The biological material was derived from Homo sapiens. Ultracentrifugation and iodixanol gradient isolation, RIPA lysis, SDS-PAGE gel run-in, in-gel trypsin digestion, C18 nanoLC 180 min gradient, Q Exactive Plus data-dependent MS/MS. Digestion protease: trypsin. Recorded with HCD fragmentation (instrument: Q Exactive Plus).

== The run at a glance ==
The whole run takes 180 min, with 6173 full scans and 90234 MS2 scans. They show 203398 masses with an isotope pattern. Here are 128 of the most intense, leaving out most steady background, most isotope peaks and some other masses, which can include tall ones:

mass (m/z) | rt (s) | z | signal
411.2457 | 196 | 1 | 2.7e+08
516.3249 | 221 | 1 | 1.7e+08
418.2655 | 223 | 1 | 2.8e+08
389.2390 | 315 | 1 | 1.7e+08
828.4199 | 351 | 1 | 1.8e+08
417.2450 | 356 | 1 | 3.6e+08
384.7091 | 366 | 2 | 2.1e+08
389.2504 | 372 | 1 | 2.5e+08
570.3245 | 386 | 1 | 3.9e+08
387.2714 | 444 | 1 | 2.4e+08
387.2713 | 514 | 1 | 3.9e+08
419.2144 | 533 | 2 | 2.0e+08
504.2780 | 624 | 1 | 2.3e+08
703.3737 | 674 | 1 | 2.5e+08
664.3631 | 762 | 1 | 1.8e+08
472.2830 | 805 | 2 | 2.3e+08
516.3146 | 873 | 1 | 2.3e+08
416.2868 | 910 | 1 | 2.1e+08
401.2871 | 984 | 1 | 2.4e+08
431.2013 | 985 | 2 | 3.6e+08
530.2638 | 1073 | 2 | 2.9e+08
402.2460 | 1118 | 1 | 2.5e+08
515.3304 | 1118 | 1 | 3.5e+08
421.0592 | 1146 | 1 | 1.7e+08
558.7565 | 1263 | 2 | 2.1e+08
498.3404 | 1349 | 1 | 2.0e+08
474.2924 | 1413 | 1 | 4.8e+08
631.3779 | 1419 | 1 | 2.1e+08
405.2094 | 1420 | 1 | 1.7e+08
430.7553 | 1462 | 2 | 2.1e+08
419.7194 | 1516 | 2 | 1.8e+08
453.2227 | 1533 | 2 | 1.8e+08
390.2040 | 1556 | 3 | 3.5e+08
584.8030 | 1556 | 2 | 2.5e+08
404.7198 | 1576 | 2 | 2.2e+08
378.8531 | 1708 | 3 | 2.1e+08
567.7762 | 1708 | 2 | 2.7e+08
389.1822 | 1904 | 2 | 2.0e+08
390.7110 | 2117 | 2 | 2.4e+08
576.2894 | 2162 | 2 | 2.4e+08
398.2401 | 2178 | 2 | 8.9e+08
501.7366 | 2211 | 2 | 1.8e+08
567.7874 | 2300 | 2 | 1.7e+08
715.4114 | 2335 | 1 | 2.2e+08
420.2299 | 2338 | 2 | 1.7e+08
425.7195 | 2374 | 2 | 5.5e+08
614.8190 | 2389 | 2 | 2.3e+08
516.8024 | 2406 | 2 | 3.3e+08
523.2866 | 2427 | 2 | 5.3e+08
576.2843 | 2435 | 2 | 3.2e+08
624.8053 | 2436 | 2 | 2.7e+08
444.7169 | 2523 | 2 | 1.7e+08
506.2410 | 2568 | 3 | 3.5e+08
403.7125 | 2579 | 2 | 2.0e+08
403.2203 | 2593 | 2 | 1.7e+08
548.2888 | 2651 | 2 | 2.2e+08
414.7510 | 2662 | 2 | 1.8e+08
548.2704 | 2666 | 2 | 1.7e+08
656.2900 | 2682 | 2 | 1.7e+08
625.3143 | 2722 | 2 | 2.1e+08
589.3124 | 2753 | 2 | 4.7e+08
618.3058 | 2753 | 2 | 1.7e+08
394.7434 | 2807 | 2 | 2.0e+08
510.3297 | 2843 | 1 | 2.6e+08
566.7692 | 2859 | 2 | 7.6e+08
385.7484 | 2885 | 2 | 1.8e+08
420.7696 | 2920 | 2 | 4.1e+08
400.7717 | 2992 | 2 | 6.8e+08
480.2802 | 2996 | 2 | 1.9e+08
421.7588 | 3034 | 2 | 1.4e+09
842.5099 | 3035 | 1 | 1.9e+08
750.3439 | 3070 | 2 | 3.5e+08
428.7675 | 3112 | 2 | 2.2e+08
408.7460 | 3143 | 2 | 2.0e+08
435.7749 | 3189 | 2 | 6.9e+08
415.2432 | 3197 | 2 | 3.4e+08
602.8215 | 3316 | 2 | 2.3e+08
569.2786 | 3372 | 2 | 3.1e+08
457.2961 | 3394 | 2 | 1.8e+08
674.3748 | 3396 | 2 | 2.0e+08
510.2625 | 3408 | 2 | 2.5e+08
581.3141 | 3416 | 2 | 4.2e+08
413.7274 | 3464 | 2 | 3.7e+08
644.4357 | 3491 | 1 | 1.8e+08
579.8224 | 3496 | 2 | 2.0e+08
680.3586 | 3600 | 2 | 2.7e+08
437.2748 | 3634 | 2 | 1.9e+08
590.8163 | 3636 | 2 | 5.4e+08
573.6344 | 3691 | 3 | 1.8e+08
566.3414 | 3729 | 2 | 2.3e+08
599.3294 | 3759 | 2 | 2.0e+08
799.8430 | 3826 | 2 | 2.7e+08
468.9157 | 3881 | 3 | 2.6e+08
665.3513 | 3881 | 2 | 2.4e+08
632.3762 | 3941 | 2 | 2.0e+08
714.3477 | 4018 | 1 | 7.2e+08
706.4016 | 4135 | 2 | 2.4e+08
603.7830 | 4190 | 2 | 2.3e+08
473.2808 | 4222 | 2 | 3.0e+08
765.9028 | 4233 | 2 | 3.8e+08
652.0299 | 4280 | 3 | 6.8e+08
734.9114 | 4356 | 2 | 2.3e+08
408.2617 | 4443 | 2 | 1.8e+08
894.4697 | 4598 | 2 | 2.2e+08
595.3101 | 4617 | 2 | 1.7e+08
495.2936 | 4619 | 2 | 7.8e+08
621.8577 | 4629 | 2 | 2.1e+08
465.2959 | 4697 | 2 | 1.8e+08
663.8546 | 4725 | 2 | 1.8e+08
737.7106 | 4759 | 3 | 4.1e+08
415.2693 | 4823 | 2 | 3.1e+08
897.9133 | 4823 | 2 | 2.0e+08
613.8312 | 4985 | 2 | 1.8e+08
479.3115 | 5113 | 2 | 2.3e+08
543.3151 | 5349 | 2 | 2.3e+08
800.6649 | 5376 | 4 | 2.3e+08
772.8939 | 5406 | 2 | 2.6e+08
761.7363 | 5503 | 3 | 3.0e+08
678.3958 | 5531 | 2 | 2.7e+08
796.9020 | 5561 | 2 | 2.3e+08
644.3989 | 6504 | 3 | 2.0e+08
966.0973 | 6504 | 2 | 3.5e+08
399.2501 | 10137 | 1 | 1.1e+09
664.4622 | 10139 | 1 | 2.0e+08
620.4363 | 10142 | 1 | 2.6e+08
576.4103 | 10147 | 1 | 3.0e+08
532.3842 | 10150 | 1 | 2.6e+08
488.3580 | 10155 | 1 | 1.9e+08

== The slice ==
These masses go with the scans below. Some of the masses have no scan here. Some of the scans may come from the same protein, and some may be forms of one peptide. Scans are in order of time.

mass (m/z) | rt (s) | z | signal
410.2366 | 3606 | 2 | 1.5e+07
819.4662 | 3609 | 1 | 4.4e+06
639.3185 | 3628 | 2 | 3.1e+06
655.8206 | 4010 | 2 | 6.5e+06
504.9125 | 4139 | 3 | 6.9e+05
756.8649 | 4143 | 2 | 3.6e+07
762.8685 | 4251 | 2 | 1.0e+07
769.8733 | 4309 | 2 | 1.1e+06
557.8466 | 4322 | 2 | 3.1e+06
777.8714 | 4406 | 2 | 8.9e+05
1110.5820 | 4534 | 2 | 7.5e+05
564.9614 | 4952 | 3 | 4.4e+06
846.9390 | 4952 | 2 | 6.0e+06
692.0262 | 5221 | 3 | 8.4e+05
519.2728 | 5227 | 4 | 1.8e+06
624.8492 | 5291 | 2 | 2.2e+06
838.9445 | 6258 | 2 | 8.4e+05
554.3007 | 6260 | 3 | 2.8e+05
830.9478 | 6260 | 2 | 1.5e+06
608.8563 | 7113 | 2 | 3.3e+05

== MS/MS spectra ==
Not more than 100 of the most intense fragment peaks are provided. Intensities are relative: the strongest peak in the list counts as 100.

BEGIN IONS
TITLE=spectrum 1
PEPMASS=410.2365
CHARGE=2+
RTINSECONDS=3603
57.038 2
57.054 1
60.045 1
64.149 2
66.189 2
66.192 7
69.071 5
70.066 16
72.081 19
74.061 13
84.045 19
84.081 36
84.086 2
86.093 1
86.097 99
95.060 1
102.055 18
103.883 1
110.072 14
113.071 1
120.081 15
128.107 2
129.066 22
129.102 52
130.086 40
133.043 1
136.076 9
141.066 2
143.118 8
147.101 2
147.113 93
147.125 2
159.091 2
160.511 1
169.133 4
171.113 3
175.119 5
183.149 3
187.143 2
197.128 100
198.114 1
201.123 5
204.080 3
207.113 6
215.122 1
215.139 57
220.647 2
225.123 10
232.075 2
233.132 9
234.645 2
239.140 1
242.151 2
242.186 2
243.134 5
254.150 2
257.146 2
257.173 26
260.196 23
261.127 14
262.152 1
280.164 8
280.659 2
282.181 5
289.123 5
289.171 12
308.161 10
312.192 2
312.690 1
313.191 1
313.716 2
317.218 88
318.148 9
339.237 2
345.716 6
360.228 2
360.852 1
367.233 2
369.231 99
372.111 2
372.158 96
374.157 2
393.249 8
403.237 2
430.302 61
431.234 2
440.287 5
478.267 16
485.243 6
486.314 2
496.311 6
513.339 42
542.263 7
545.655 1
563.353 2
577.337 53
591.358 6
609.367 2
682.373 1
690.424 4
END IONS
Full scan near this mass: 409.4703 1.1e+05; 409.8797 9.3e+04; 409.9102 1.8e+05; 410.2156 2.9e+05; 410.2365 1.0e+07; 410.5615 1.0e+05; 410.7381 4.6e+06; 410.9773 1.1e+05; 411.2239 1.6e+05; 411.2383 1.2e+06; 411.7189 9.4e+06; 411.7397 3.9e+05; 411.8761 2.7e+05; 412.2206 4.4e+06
Labelled peaks: 147.113 -> y1 +K, 260.196 -> y2 +L, 317.218 -> y3 +G, 430.302 -> y4 +L, 577.337 -> y5 +M(ox), 289.171 -> y5^2+, 690.424 -> y6 +I, 345.716 -> y6^2+, 243.134 -> b2 +EI, 129.102 -> y1-18, 130.086 -> y1-17, 242.186 -> y2-18, 513.339 -> y5-64, 257.173 -> y5-64^2+, 280.659 -> y5-17^2+, 313.716 -> y6-64^2+, 225.123 -> b2-18, 372.158 -> b3-18, 485.243 -> b4-18, 542.263 -> b5-18, 102.055 -> a1, 215.139 -> a2, 143.118 -> int(LG-28), 171.113 -> int(LG), 233.132 -> int(IM(ox)-28), 261.127 -> int(IM(ox)), 318.148 -> int(M(ox)LG), 431.234 -> int(IM(ox)LG), 84.045 -> imm. E-18, 84.081 -> imm. K-17, 86.097 -> imm. L/I
Top candidate: EIM(ox)LGLK
Probability correct: 0.99

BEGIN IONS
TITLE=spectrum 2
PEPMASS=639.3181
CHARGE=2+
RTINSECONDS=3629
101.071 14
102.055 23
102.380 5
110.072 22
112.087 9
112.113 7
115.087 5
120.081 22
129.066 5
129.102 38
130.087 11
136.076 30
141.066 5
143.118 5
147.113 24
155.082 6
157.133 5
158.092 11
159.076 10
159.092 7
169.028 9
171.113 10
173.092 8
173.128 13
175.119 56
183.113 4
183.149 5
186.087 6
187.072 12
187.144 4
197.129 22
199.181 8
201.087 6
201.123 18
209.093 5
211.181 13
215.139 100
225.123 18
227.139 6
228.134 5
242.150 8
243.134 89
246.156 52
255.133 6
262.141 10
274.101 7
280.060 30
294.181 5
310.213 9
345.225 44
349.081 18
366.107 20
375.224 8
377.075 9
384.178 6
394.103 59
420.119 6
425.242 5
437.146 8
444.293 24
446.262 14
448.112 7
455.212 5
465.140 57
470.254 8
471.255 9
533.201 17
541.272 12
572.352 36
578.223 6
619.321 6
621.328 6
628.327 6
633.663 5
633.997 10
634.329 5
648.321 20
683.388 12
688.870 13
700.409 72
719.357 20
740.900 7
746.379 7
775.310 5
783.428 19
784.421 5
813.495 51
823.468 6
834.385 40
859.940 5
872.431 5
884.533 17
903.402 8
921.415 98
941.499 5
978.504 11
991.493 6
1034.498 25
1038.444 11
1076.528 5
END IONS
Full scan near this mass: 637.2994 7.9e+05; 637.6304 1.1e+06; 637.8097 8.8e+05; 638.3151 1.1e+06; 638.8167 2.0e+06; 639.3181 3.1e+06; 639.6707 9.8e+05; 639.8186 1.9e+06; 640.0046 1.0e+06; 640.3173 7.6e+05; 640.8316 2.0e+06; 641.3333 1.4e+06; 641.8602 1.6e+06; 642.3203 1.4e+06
Labelled peaks: 175.119 -> y1 +R, 246.156 -> y2 +A, 345.225 -> y3 +V, 444.293 -> y4 +V, 572.352 -> y5 +Q, 700.409 -> y6 +Q, 813.495 -> y7 +L, 884.533 -> y8 +A, 280.060 -> b2 +C(triox)Q, 394.103 -> b3 +N, 465.140 -> b4 +A, 578.223 -> b5 +L, 158.092 -> y1-17, 683.388 -> y6-17, 377.075 -> b3-17, 448.112 -> b4-17, 366.107 -> a3, 437.146 -> a4, 101.071 -> imm. Q, 112.087 -> imm. R-17
Top candidate: C(triox)QNALQQVVAR
Probability correct: 0.85

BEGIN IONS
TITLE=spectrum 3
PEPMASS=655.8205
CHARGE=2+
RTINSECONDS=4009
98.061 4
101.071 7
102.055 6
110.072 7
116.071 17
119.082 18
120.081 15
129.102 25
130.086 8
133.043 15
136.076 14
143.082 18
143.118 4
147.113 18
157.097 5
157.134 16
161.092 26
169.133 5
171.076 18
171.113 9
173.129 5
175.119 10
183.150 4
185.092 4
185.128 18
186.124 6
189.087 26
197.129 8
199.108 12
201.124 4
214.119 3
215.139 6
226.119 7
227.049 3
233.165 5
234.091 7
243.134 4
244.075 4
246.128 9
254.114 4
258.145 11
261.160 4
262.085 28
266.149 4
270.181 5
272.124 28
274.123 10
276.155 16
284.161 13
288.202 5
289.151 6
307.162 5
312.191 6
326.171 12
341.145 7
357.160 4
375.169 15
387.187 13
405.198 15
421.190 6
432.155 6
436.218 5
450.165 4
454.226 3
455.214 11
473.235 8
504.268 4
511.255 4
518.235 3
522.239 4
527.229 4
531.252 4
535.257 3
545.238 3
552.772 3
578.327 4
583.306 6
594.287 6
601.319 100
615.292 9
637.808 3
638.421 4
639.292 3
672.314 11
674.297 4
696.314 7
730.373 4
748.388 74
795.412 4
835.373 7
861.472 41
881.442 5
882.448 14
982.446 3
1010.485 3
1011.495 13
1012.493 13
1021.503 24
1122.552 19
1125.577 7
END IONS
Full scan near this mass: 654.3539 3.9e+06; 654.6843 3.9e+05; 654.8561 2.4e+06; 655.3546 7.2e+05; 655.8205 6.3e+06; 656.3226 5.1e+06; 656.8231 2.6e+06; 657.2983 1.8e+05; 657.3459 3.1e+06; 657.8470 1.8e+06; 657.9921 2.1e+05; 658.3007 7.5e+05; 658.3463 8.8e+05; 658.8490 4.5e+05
Labelled peaks: 147.113 -> y1 +K, 276.155 -> y2 +E, 405.198 -> y3 +E, 504.268 -> y4 +V, 601.319 -> y5 +P, 748.388 -> y6 +F, 861.472 -> y7 +L, 1021.503 -> y8 +C(cam), 511.255 -> y8^2+, 1122.552 -> y9 +T, 189.087 -> b2 +ST, 450.165 -> b4 +TC(cam), 129.102 -> y1-18, 130.086 -> y1-17, 258.145 -> y2-18, 387.187 -> y3-18, 583.306 -> y5-18, 730.373 -> y6-18, 552.772 -> y9-18^2+, 171.076 -> b2-18, 272.124 -> b3-18, 432.155 -> b4-18, 545.238 -> b5-18, 161.092 -> a2, 169.133 -> int(PV-28), 197.129 -> int(PV), 233.165 -> int(LF-28), 234.091 -> int(TC(cam)-28), 244.075 -> int(TC(cam)-18), 246.128 -> int(C(cam)L-28), 261.160 -> int(LF), 262.085 -> int(TC(cam)), 274.123 -> int(C(cam)L), 326.171 -> int(PVE), 357.160 -> int(TC(cam)L-18), 375.169 -> int(TC(cam)L), 421.190 -> int(C(cam)LF), 455.214 -> int(PVEE), 522.239 -> int(TC(cam)LF), 102.055 -> imm. E, 120.081 -> imm. F, 133.043 -> imm. C(cam)
Top candidate: STTC(cam)LFPVEEK
Probability correct: 0.99

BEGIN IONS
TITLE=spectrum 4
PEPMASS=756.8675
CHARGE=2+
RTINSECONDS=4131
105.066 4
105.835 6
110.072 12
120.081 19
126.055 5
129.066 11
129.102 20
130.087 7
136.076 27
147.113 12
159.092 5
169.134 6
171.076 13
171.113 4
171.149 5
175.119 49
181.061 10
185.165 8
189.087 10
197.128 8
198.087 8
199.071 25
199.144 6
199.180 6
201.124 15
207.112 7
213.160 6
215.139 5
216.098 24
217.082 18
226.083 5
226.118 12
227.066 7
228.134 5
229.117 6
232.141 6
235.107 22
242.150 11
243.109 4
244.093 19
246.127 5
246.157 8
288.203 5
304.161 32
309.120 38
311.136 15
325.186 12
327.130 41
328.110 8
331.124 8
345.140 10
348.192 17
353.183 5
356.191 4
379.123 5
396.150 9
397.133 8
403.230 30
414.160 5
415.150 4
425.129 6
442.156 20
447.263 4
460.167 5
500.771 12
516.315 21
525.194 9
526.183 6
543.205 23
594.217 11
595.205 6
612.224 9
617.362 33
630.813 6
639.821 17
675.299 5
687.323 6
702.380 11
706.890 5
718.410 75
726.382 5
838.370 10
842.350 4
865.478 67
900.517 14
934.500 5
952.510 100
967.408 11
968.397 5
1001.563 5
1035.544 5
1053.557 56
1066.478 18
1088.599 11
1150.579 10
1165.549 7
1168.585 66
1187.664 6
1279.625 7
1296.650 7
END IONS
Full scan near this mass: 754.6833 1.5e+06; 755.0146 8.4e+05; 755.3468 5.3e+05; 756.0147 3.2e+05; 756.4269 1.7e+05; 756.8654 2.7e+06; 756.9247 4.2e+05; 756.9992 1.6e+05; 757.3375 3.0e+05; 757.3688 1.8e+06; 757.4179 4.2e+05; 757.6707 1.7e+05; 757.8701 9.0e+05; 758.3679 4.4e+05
Labelled peaks: 175.119 -> y1 +R, 304.161 -> y2 +E, 403.230 -> y3 +V, 516.315 -> y4 +L, 617.362 -> y5 +T, 718.410 -> y6 +T, 865.478 -> y7 +F, 952.510 -> y8 +S, 1053.557 -> y9 +T, 1168.585 -> y10 +D, 1296.650 -> y11 +Q, 217.082 -> b2 +ES, 345.140 -> b3 +Q, 460.167 -> b4 +D, 934.500 -> y8-18, 1035.544 -> y9-18, 1150.579 -> y10-18, 1279.625 -> y11-17, 639.821 -> y11-18^2+, 199.071 -> b2-18, 327.130 -> b3-18, 442.156 -> b4-18, 543.205 -> b5-18, 189.087 -> a2, 185.165 -> int(LV-28), 197.128 -> int(TL-18), 198.087 -> int(SQ-18), 201.124 -> int(VE-28), 213.160 -> int(LV), 215.139 -> int(TL), 216.098 -> int(SQ), 229.117 -> int(VE), 244.093 -> int(QD), 331.124 -> int(SQD), 120.081 -> imm. F
Top candidate: ESQDTSFTTLVER
Probability correct: 0.99
Probable second peptide in the scan: YALVVEYANEDAR, charge 2, m/z 756.87; its peaks: 235.107 -> b2, 246.157 -> y2, 348.192 -> b3, 447.263 -> b4, 838.370 -> y7, 967.408 -> y8, 1066.478 -> y9, 1165.549 -> y10

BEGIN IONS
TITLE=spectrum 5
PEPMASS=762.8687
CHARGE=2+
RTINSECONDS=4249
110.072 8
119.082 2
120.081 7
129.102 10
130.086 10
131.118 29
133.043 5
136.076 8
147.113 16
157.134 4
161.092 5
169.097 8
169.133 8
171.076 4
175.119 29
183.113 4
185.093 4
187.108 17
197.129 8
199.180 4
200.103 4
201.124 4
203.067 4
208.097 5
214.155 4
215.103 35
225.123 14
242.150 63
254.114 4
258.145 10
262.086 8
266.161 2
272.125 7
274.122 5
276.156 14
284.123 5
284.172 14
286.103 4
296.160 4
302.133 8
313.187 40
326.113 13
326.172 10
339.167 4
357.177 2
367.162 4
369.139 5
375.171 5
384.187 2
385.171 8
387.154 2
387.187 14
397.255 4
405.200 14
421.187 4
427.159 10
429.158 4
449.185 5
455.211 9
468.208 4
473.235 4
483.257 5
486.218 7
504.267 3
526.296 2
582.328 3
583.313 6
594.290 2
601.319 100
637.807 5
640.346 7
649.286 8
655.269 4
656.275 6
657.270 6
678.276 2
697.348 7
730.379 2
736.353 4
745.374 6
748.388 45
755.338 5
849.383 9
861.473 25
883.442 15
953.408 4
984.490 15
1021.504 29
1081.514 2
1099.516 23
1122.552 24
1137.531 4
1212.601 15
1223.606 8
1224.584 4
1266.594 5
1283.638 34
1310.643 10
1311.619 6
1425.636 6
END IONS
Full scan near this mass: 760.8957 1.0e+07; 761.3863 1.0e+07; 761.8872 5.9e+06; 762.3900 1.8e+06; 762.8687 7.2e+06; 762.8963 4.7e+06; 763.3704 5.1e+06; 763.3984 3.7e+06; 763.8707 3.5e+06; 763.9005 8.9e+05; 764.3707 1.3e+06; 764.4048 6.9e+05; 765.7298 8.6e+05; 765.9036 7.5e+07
Compared with scan 3, this peptide measures about 214.10 Da heavier. The peaks in common include scan 3's y2, y3, y4, y5, y6, y7, y8 and y9.
Labelled peaks: 147.113 -> y1 +K, 276.156 -> y2 +E, 405.200 -> y3 +E, 504.267 -> y4 +V, 601.319 -> y5 +P, 748.388 -> y6 +F, 861.473 -> y7 +L, 1021.504 -> y8 +C(cam), 1122.552 -> y9 +T, 1223.606 -> y10 +T, 1310.643 -> y11 +S, 215.103 -> b2 +VD, 302.133 -> b3 +S, 129.102 -> y1-18, 130.086 -> y1-17, 258.145 -> y2-18, 387.187 -> y3-18, 583.313 -> y5-18, 730.379 -> y6-18, 284.123 -> b3-18, 385.171 -> b4-18, 486.218 -> b5-18, 187.108 -> a2, 169.133 -> int(PV-28), 197.129 -> int(PV), 203.067 -> int(DS), 262.086 -> int(TC(cam)), 274.122 -> int(C(cam)L), 326.172 -> int(PVE), 375.171 -> int(TC(cam)L), 455.211 -> int(PVEE), 120.081 -> imm. F, 133.043 -> imm. C(cam)
Top candidate: VDSTTC(cam)LFPVEEK
Probability correct: 0.99

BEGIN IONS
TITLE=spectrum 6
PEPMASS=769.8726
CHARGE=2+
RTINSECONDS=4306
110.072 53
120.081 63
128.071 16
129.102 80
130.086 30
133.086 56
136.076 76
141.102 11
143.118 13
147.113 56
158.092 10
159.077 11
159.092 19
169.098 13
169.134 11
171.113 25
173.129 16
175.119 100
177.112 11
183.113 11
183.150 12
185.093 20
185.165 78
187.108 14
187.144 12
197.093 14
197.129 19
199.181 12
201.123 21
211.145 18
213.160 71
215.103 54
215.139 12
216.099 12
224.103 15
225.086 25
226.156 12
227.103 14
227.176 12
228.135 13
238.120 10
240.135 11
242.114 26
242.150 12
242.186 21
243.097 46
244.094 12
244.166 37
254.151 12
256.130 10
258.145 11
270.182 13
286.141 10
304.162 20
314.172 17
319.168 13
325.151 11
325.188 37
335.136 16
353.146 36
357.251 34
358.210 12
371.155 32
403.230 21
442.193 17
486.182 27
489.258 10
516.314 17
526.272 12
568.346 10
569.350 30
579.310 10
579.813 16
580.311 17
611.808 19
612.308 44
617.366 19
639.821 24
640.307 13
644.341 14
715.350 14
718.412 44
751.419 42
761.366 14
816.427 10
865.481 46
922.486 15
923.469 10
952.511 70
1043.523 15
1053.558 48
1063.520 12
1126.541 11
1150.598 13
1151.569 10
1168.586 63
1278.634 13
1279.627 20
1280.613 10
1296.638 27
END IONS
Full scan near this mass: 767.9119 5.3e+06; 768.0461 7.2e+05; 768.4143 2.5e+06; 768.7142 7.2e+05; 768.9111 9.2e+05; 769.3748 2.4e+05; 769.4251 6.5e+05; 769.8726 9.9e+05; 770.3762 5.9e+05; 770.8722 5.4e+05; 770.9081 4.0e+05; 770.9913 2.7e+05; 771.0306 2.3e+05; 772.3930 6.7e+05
Relative to scan 4, this peptide measures about 26.01 Da heavier. The peaks in common include scan 4's y4, y5, y6, y7, y8, y9, y10 and y11. Moved by the same mass: that scan's b2 to 243.097, b3 to 371.155, b4 to 486.182.
Labelled peaks: 175.119 -> y1 +R, 304.162 -> y2 +E, 403.230 -> y3 +V, 516.314 -> y4 +L, 617.366 -> y5 +T, 718.412 -> y6 +T, 865.481 -> y7 +F, 952.511 -> y8 +S, 1053.558 -> y9 +T, 1168.586 -> y10 +D, 1296.638 -> y11 +Q, 243.097 -> b2 +(+26)-ES, 371.155 -> b3 +Q, 486.182 -> b4 +D, 158.092 -> y1-17, 1151.569 -> y10-17, 1278.634 -> y11-18, 1279.627 -> y11-17, 639.821 -> y11-18^2+, 640.307 -> y11-17^2+, 225.086 -> b2-18, 353.146 -> b3-18, 128.071 -> a1, 215.103 -> a2, 120.081 -> imm. F
Top candidate: (+26)-ESQDTSFTTLVER
Probability correct: 0.90

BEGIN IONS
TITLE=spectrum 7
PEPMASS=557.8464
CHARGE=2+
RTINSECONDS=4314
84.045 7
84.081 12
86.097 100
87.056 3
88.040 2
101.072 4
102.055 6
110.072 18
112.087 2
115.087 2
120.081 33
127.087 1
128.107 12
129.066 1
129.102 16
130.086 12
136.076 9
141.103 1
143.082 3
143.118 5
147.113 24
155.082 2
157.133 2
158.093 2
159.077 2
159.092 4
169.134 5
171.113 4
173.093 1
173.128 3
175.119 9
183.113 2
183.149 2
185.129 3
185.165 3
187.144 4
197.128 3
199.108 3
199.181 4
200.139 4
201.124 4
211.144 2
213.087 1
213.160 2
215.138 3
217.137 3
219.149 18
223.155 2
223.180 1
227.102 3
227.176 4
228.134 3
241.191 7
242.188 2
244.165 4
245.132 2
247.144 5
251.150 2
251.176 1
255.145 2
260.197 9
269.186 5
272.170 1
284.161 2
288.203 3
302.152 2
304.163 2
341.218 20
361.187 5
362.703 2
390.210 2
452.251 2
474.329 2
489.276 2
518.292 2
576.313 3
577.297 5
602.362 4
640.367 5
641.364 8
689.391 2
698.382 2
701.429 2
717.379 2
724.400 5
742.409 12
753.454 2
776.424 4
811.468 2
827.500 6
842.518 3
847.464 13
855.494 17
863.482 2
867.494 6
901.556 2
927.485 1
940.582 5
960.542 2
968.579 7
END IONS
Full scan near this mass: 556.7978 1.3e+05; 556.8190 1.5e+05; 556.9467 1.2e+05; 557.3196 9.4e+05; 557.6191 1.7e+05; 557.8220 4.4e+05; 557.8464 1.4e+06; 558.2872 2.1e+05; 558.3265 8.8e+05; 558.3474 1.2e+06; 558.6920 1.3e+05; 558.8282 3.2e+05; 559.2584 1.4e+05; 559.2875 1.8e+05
Labelled peaks: 147.113 -> y1 +K, 260.197 -> y2 +I, 474.329 -> y4 +TL, 641.364 -> b5, 742.409 -> b6 +T, 855.494 -> b7 +L, 968.579 -> b8 +I, 129.102 -> y1-18, 130.086 -> y1-17, 242.188 -> y2-18, 724.400 -> b6-18, 362.703 -> b6-18^2+, 827.500 -> a7, 940.582 -> a8, 84.045 -> imm. E-18, 84.081 -> imm. K-17, 86.097 -> imm. L/I, 102.055 -> imm. E, 112.087 -> imm. R-17
Top candidate: REILETLIK
Probability correct: 0.95

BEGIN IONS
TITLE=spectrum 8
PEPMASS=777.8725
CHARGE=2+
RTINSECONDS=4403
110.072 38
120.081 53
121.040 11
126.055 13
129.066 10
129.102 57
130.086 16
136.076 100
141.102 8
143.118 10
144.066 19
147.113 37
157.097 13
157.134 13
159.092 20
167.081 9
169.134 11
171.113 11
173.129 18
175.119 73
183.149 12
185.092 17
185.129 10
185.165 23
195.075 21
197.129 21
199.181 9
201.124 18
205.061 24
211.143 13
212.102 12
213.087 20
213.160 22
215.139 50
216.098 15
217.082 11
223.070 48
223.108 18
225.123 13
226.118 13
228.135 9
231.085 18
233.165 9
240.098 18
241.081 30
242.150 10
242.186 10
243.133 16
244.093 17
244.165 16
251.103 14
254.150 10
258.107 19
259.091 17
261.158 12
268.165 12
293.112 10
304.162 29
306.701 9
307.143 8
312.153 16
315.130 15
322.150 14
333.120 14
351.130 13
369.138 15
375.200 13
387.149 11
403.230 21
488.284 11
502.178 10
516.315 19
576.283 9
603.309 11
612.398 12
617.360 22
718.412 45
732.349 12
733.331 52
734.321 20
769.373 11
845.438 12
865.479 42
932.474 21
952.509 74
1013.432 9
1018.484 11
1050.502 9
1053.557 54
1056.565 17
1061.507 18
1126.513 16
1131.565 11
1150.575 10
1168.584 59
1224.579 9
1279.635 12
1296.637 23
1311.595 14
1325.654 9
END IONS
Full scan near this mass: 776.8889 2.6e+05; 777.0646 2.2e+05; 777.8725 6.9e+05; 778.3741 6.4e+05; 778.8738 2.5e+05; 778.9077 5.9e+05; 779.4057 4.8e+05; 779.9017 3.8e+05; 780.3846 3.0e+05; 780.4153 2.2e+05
Relative to scan 4, the neutral mass is about 42.01 Da heavier. Recurring here: scan 4's y4, y5, y6, y7, y8, y9, y10 and y11. Shifted by that mass: scan 4's b2 to 259.091, b3 to 387.149, b4 to 502.178.
Labelled peaks: 175.119 -> y1 +R, 304.162 -> y2 +E, 403.230 -> y3 +V, 516.315 -> y4 +L, 617.360 -> y5 +T, 718.412 -> y6 +T, 865.479 -> y7 +F, 952.509 -> y8 +S, 1053.557 -> y9 +T, 1168.584 -> y10 +D, 1296.637 -> y11 +Q, 259.091 -> b2 +(ac)-ES, 387.149 -> b3 +Q, 502.178 -> b4 +D, 1150.575 -> y10-18, 576.283 -> y10-17^2+, 241.081 -> b2-18, 369.138 -> b3-18, 144.066 -> a1, 120.081 -> imm. F
Top candidate: (ac)-ESQDTSFTTLVER
Probability correct: 0.85

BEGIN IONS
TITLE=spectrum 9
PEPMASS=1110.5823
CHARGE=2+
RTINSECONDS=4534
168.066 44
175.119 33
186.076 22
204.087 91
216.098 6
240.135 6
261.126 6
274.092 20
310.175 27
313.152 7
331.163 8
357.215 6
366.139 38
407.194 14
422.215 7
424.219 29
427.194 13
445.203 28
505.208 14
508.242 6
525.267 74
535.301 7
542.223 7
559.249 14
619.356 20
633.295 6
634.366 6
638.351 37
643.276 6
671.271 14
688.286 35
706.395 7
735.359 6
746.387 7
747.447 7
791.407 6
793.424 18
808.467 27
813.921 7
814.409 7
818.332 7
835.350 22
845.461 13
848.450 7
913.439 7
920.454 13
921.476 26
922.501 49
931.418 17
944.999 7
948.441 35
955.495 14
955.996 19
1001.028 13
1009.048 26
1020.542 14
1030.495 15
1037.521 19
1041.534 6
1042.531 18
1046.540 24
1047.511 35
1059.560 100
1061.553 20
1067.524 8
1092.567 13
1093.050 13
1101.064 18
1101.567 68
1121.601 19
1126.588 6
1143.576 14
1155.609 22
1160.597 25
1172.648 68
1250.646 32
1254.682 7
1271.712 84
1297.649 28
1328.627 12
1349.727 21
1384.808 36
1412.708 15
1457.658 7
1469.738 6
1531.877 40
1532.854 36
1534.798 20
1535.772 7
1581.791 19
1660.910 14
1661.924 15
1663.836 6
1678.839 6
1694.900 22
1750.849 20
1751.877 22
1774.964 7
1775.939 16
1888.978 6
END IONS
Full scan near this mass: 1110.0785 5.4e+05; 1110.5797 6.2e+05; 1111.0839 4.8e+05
Labelled peaks: 310.175 -> y2 +YK, 424.219 -> y3 +N, 525.267 -> y4 +T, 638.351 -> y5 +I, 808.467 -> y7 +GI, 922.501 -> y8 +N, 1059.560 -> y9 +H, 1172.648 -> y10 +I, 1271.712 -> y11 +V, 1384.808 -> y12 +I, 1531.877 -> y13 +F, 1660.910 -> y14 +E, 1774.964 -> y15 +N, 1888.978 -> y16 +N, 944.999 -> y16^2+, 1009.048 -> y17^2+ +K, 331.163 -> b3 +SDK, 445.203 -> b4 +N, 559.249 -> b5 +N, 688.286 -> b6 +E, 835.350 -> b7 +F, 948.441 -> b8 +I, 1047.511 -> b9 +V, 1160.597 -> b10 +I, 1297.649 -> b11 +H, 1581.791 -> b14 +NGI, 791.407 -> b14^2+, 1694.900 -> b15 +I, 955.495 -> b17^2+ +TN, 407.194 -> y3-17, 508.242 -> y4-17, 1041.534 -> y9-18, 1042.531 -> y9-17, 1155.609 -> y10-17, 1254.682 -> y11-17, 313.152 -> b3-18, 427.194 -> b4-18, 542.223 -> b5-17, 671.271 -> b6-17, 818.332 -> b7-17, 931.418 -> b8-17, 1030.495 -> b9-17, 1143.576 -> b10-17, 920.454 -> a8, 1101.064 -> precursor-18^2+, 1101.567 -> precursor-17^2+, 216.098 -> int(TN), 422.215 -> int(IHNG), 505.208 -> int(NNEF), 955.996 -> b17^2+ M+1, 1661.924 -> y14 M+1
Top candidate: SDKNNEFIVIHNGIITNYK selected as M+1
Probability correct: 0.99

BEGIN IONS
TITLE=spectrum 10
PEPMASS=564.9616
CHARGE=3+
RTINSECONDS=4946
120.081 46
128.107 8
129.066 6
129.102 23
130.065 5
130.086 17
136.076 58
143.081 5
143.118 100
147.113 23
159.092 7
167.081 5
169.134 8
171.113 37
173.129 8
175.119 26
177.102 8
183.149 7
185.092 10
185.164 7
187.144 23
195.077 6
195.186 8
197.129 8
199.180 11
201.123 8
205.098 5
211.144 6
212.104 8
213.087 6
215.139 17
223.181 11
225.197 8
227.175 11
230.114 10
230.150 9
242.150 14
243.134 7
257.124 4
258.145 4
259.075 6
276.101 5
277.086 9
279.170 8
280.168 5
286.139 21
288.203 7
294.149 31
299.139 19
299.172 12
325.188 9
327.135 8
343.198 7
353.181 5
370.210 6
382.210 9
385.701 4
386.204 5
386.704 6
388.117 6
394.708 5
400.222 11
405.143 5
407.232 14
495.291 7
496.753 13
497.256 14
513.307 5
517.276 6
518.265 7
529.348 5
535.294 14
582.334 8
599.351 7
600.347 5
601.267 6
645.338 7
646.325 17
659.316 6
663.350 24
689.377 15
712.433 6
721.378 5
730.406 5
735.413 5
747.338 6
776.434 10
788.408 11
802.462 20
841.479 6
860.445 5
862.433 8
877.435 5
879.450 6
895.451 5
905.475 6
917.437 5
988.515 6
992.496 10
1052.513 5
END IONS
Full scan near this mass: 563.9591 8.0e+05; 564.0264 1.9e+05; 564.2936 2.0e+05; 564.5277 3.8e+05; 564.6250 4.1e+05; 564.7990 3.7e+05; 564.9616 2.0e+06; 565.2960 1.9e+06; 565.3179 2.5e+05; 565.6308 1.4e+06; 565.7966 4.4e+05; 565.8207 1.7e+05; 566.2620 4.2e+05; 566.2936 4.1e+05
Labelled peaks: 147.113 -> y1 +K, 294.149 -> y2 +M(ox), 407.232 -> y3 +I, 535.294 -> y4 +Q, 663.350 -> y5 +Q, 776.434 -> y6 +L, 905.475 -> y7 +E, 1052.513 -> y8 +M(ox), 171.113 -> b2 +AV, 299.172 -> b3 +Q, 400.222 -> b4 +T, 513.307 -> b5 +L, 788.408 -> b7 +QM(ox), 917.437 -> b8 +E, 129.102 -> y1-18, 130.086 -> y1-17, 230.150 -> y2-64, 518.265 -> y4-17, 599.351 -> y5-64, 646.325 -> y5-17, 712.433 -> y6-64, 841.479 -> y7-64, 988.515 -> y8-64, 382.210 -> b4-18, 495.291 -> b5-18, 143.118 -> a2, 325.188 -> int(QTL-18), 343.198 -> int(QTL), 370.210 -> int(LQQ), 405.143 -> int(QM(ox)E)
Top candidate: AVQTLQM(ox)ELQQIM(ox)K
Probability correct: 0.99

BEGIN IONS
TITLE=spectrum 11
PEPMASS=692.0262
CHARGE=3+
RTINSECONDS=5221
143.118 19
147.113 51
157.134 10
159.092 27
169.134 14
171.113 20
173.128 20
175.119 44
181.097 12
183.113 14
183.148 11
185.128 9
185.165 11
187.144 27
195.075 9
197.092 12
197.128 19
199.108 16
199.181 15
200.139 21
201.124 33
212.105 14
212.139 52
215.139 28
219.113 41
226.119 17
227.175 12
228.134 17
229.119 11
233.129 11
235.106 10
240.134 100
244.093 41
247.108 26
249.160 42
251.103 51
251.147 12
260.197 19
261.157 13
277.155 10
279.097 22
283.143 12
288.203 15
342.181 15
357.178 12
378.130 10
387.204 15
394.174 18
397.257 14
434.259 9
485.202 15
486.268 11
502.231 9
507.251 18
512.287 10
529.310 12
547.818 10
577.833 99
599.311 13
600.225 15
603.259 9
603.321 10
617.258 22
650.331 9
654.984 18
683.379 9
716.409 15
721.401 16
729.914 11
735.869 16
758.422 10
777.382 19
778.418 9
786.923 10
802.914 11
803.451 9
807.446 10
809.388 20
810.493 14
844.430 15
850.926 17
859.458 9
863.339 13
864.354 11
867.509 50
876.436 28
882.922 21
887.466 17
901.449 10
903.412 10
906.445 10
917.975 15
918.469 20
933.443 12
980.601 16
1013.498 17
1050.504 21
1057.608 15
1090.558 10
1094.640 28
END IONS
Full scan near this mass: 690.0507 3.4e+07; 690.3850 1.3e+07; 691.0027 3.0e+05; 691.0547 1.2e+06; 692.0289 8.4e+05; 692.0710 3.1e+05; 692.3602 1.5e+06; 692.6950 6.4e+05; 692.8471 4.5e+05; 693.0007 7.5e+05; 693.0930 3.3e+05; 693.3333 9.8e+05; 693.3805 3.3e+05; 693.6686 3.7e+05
Labelled peaks: 147.113 -> y1 +K, 260.197 -> y2 +I, 397.257 -> y3 +H, 512.287 -> y4 +D, 810.493 -> y7 +GLK, 867.509 -> y8 +G, 434.259 -> y8^2+, 980.601 -> y9 +L, 1094.640 -> y10 +N, 547.818 -> y10^2+, 786.923 -> y14^2+, 844.430 -> y15^2+ +D, 917.975 -> y16^2+ +F, 650.331 -> y17^3+ +N, 240.134 -> b2 +(+26)-VN, 387.204 -> b3 +F, 502.231 -> b4 +D, 617.258 -> b5 +D, 778.418 -> y14-17^2+, 485.202 -> b4-17, 600.225 -> b5-17, 864.354 -> b7-17, 212.139 -> a2, 228.134 -> int(LGG), 342.181 -> int(NLGG), 378.130 -> int(FDD), 918.469 -> y16^2+ M+1
Top candidate: (+26)-VNFDDYTVNLGGLKDHIK
Probability correct: 0.90

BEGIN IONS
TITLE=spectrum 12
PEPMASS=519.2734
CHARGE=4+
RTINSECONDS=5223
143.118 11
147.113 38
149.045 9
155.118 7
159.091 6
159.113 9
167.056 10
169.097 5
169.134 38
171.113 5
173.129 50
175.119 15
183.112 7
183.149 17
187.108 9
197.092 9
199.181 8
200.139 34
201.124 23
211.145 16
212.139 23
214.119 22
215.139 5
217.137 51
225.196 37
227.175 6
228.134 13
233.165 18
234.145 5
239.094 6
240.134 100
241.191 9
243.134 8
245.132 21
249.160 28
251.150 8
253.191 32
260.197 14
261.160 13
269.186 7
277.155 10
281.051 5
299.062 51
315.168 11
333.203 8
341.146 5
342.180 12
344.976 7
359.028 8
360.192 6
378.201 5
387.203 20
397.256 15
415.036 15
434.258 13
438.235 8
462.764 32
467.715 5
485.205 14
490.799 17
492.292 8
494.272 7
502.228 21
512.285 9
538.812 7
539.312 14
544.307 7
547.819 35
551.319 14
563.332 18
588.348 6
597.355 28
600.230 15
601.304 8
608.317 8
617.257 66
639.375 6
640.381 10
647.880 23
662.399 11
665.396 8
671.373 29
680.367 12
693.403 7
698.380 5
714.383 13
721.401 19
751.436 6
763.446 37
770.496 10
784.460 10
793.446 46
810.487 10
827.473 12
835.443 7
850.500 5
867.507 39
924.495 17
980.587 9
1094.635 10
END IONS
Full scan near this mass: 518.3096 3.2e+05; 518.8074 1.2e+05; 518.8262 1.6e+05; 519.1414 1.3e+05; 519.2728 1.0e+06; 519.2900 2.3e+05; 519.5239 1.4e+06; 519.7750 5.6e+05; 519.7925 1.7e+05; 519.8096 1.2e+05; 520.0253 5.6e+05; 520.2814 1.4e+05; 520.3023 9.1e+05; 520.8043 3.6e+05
The same neutral mass as scan 11, at another charge and at about the same time. Recurring here: scan 11's y3, y4, y7, y8, y8^2+, y9, y10 and y10^2+.
Labelled peaks: 147.113 -> y1 +K, 260.197 -> y2 +I, 397.256 -> y3 +H, 512.285 -> y4 +D, 640.381 -> y5 +K, 810.487 -> y7 +GL, 867.507 -> y8 +G, 434.258 -> y8^2+, 980.587 -> y9 +L, 490.799 -> y9^2+, 1094.635 -> y10 +N, 547.819 -> y10^2+, 597.355 -> y11^2+ +V, 647.880 -> y12^2+ +T, 240.134 -> b2 +(+26)-VN, 387.203 -> b3 +F, 502.228 -> b4 +D, 617.257 -> b5 +D, 494.272 -> y4-18, 538.812 -> y10-18^2+, 539.312 -> y10-17^2+, 588.348 -> y11-18^2+, 485.205 -> b4-17, 600.230 -> b5-17, 212.139 -> a2, 228.134 -> int(LGG), 315.168 -> int(TVN), 342.180 -> int(NLGG)
Top candidate: (+26)-VNFDDYTVNLGGLKDHIK
Probability correct: 0.85

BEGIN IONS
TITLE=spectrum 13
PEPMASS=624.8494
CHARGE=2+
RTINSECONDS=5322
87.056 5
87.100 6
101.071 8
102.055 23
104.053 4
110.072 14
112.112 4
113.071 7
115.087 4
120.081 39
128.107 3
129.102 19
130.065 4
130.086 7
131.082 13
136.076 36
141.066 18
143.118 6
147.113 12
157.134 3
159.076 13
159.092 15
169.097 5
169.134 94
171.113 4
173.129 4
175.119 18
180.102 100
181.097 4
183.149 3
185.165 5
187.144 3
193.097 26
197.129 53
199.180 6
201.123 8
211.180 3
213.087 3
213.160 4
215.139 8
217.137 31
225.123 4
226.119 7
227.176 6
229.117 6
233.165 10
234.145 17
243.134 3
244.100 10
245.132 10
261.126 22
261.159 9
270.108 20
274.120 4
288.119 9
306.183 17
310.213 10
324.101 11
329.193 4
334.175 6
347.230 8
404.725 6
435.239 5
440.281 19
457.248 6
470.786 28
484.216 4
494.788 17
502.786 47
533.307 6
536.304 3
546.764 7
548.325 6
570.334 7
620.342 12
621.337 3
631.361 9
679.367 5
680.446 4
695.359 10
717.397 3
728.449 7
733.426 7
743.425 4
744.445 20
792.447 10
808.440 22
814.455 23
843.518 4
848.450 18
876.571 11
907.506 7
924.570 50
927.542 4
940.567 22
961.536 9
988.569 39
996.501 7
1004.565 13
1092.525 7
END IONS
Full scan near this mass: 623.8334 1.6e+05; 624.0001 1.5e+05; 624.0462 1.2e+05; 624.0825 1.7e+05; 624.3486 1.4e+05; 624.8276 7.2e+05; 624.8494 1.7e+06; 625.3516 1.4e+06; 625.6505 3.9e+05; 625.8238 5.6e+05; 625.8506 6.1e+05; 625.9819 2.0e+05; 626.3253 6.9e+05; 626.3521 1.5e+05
Labelled peaks: 175.119 -> y1 +R, 435.239 -> y3 +IM(ox), 548.325 -> y4 +I, 695.359 -> y5 +M(ox), 808.440 -> y6 +I, 404.725 -> y6^2+, 907.506 -> y7 +V, 1004.565 -> y8 +P, 502.786 -> y8^2+, 245.132 -> b2 +LM, 814.455 -> b7, 927.542 -> b8 +I, 631.361 -> y5-64, 744.445 -> y6-64, 843.518 -> y7-64, 940.567 -> y8-64, 470.786 -> y8-64^2+, 217.137 -> a2, 104.053 -> imm. M
Top candidate: LMPVIM(ox)IIM(ox)R
Probability correct: 0.70
Close rivals: LM(ox)PVIMIIM(ox)R (confidence 0.30)
Probable second peptide in the scan: GTELDLSWISK, charge 2, m/z 624.83; its peaks: 147.113 -> y1, 159.076 -> b2, 234.145 -> y2, 288.119 -> b3, 347.230 -> y3, 533.307 -> y4, 620.342 -> y5, 733.426 -> y6, 848.450 -> y7, 961.536 -> y8

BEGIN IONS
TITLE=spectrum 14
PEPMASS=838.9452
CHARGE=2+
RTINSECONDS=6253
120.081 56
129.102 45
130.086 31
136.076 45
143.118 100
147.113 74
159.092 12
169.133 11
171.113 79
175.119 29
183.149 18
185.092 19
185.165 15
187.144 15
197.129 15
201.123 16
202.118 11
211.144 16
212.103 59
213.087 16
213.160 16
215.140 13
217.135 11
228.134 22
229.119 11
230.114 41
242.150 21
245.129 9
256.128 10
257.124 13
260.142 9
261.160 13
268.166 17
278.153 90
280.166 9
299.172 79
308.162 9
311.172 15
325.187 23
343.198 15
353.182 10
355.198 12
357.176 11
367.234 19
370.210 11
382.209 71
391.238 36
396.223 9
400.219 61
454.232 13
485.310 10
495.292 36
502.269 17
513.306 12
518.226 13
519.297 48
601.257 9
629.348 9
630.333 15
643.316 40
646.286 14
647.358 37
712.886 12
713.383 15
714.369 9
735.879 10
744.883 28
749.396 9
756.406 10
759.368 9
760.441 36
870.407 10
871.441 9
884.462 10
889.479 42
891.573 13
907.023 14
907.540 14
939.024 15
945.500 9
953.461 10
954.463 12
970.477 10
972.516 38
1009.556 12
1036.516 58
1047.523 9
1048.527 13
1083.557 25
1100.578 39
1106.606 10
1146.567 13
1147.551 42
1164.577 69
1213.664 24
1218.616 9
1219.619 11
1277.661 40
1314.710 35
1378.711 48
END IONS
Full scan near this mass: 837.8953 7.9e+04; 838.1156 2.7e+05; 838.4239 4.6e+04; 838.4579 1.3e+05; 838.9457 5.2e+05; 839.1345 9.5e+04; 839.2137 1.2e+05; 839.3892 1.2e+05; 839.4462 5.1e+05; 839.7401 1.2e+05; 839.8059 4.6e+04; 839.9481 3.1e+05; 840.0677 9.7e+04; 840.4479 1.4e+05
Against scan 10, the neutral mass is about 15.99 Da lighter. Recurring here: scan 10's b2, b3, b4, b5 and y1. Shifted by that mass: scan 10's y2 to 278.153, y3 to 391.238, y4 to 519.297, y5 to 647.358, y6 to 760.441.
Labelled peaks: 147.113 -> y1 +K, 278.153 -> y2 +M, 391.238 -> y3 +I, 519.297 -> y4 +Q, 647.358 -> y5 +Q, 760.441 -> y6 +L, 889.479 -> y7 +E, 1036.516 -> y8 +M(ox), 1164.577 -> y9 +Q, 1277.661 -> y10 +L, 1378.711 -> y11 +T, 171.113 -> b2 +AV, 299.172 -> b3 +Q, 400.219 -> b4 +T, 513.306 -> b5 +L, 129.102 -> y1-18, 130.086 -> y1-17, 260.142 -> y2-18, 502.269 -> y4-17, 630.333 -> y5-17, 972.516 -> y8-64, 1100.578 -> y9-64, 1146.567 -> y9-18, 1147.551 -> y9-17, 1213.664 -> y10-64, 1314.710 -> y11-64, 744.883 -> y12-18^2+, 382.209 -> b4-18, 495.292 -> b5-18, 143.118 -> a2, 485.310 -> a5, 187.144 -> int(TL-28), 197.129 -> int(TL-18), 202.118 -> int(QT-28), 212.103 -> int(QT-18), 215.140 -> int(TL), 228.134 -> int(VQ), 230.114 -> int(QT), 242.150 -> int(LQ), 257.124 -> int(QQ), 325.187 -> int(QTL-18), 343.198 -> int(QTL), 370.210 -> int(LQQ), 518.226 -> int(LQM(ox)E)
Top candidate: AVQTLQM(ox)ELQQIMK
Probability correct: 0.99

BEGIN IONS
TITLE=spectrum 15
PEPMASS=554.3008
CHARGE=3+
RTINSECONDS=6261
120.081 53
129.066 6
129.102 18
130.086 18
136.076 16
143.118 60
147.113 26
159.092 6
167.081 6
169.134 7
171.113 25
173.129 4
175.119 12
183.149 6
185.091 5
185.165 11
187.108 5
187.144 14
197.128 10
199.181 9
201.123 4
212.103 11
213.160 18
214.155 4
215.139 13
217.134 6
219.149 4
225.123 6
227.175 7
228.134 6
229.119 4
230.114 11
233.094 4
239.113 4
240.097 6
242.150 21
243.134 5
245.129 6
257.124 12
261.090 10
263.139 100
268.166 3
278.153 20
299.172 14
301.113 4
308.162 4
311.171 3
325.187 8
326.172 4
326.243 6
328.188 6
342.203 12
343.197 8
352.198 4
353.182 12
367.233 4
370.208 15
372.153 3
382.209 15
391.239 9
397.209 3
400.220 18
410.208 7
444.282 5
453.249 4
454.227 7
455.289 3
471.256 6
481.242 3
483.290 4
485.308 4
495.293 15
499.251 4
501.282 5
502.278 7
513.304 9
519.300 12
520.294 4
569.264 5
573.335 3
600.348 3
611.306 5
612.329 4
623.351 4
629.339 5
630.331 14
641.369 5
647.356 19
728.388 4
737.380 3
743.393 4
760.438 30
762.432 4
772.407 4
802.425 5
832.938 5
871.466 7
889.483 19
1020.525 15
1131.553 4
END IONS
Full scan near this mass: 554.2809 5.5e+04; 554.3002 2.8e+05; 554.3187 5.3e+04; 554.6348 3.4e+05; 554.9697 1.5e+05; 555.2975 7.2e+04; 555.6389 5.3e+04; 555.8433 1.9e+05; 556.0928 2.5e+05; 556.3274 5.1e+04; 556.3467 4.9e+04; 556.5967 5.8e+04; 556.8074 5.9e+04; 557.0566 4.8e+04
Relative to scan 14, the neutral mass is about 16.00 Da lighter. Shared peaks include scan 14's b5, y1, y2, y3, y4, y5, y6 and y7. Moved by the same mass: scan 14's y8 to 1020.525.
Labelled peaks: 147.113 -> y1 +K, 278.153 -> y2 +M, 391.239 -> y3 +I, 519.300 -> y4 +Q, 647.356 -> y5 +Q, 760.438 -> y6 +L, 889.483 -> y7 +E, 1020.525 -> y8 +M, 171.113 -> b2 +AV, 299.172 -> b3 +Q, 400.220 -> b4 +T, 513.304 -> b5 +L, 641.369 -> b6 +Q, 772.407 -> b7 +M, 129.102 -> y1-18, 130.086 -> y1-17, 630.331 -> y5-17, 871.466 -> y7-18, 1131.553 -> y9-17, 737.380 -> y12-17^2+, 382.209 -> b4-18, 495.293 -> b5-18, 623.351 -> b6-18, 143.118 -> a2, 485.308 -> a5, 325.187 -> int(QTL-18), 343.197 -> int(QTL), 370.208 -> int(LQQ), 471.256 -> int(QTLQ), 499.251 -> int(ELQQ)
Top candidate: AVQTLQMELQQIMK
Probability correct: 0.99

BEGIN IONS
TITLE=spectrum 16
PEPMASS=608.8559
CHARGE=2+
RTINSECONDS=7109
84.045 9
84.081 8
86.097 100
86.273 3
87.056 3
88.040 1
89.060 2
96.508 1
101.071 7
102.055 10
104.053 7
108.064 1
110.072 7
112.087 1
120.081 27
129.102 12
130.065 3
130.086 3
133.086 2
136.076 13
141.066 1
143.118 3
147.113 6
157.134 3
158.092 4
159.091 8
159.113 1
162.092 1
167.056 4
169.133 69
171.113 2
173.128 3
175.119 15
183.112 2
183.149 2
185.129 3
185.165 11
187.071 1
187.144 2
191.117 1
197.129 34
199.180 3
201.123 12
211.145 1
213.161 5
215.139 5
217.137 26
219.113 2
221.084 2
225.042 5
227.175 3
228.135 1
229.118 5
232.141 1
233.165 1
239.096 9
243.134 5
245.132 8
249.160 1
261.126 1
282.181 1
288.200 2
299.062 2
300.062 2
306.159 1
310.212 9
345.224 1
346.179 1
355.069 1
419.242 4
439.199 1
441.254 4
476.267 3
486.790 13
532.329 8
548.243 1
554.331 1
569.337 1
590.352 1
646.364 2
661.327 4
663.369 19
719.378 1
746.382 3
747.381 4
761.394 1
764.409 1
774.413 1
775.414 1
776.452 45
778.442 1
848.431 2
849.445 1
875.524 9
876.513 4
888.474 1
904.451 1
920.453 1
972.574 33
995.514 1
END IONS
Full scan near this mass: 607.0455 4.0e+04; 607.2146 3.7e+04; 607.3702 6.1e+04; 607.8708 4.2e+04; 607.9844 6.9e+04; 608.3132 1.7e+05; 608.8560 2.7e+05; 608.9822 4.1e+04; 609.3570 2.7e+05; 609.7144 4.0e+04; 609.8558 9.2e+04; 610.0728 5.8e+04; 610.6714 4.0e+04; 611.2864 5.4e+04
Labelled peaks: 175.119 -> y1 +R, 306.159 -> y2 +M, 419.242 -> y3 +I, 532.329 -> y4 +I, 663.369 -> y5 +M, 776.452 -> y6 +I, 875.524 -> y7 +V, 972.574 -> y8 +P, 486.790 -> y8^2+, 245.132 -> b2 +LM, 441.254 -> b4 +PV, 554.331 -> b5 +I, 158.092 -> y1-17, 217.137 -> a2, 169.133 -> int(PV-28), 185.165 -> int(VI-28), 197.129 -> int(PV), 199.180 -> int(II-28), 213.161 -> int(VI), 227.175 -> int(II), 310.212 -> int(PVI), 86.097 -> imm. L/I, 104.053 -> imm. M, 112.087 -> imm. R-17
Top candidate: LMPVIMIIMR
Probability correct: 0.99

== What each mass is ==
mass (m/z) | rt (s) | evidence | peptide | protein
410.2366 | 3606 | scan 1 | EIM(ox)LGLK | GFPT1
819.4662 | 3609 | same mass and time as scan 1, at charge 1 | EIM(ox)LGLK | GFPT1
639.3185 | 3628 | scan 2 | C(triox)QNALQQVVAR | GFPT1
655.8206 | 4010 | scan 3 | STTC(cam)LFPVEEK | GFPT1
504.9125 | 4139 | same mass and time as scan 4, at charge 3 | ESQDTSFTTLVER | GFPT1
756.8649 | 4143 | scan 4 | ESQDTSFTTLVER | GFPT1
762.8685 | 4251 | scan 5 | VDSTTC(cam)LFPVEEK | GFPT1
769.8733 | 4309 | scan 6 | (+26)-ESQDTSFTTLVER | GFPT1
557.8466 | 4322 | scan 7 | REILETLIK | GFPT1
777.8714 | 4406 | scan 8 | (ac)-ESQDTSFTTLVER | GFPT1
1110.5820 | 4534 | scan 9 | SDKNNEFIVIHNGIITNYK selected as M+1 | GFPT1
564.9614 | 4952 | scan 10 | AVQTLQM(ox)ELQQIM(ox)K | GFPT1
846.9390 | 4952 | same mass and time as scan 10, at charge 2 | AVQTLQM(ox)ELQQIM(ox)K | GFPT1
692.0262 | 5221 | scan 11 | (+26)-VNFDDYTVNLGGLKDHIK | GFPT1
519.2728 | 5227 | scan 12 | (+26)-VNFDDYTVNLGGLKDHIK | GFPT1
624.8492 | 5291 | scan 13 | LMPVIM(ox)IIM(ox)R (site uncertain) | GFPT1
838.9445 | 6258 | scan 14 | AVQTLQM(ox)ELQQIMK | GFPT1
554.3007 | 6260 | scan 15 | AVQTLQMELQQIMK | GFPT1
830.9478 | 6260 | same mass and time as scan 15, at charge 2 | AVQTLQMELQQIMK | GFPT1
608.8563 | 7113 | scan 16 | LMPVIMIIMR | GFPT1

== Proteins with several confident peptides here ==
- Scans 1, 2, 3, 4, 5, 6, 7, 8, 9, 10, 11, 12, 13, 14, 15 and 16: 10 peptides of Glutamine--fructose-6-phosphate aminotransferase [isomerizing] 1 (GFPT1, Q06210). These scans cover residues 17-25, 112-130, 164-176, 259-271, 323-336, 362-379, 523-529, 604-613 and 620-630 of its 699 residues.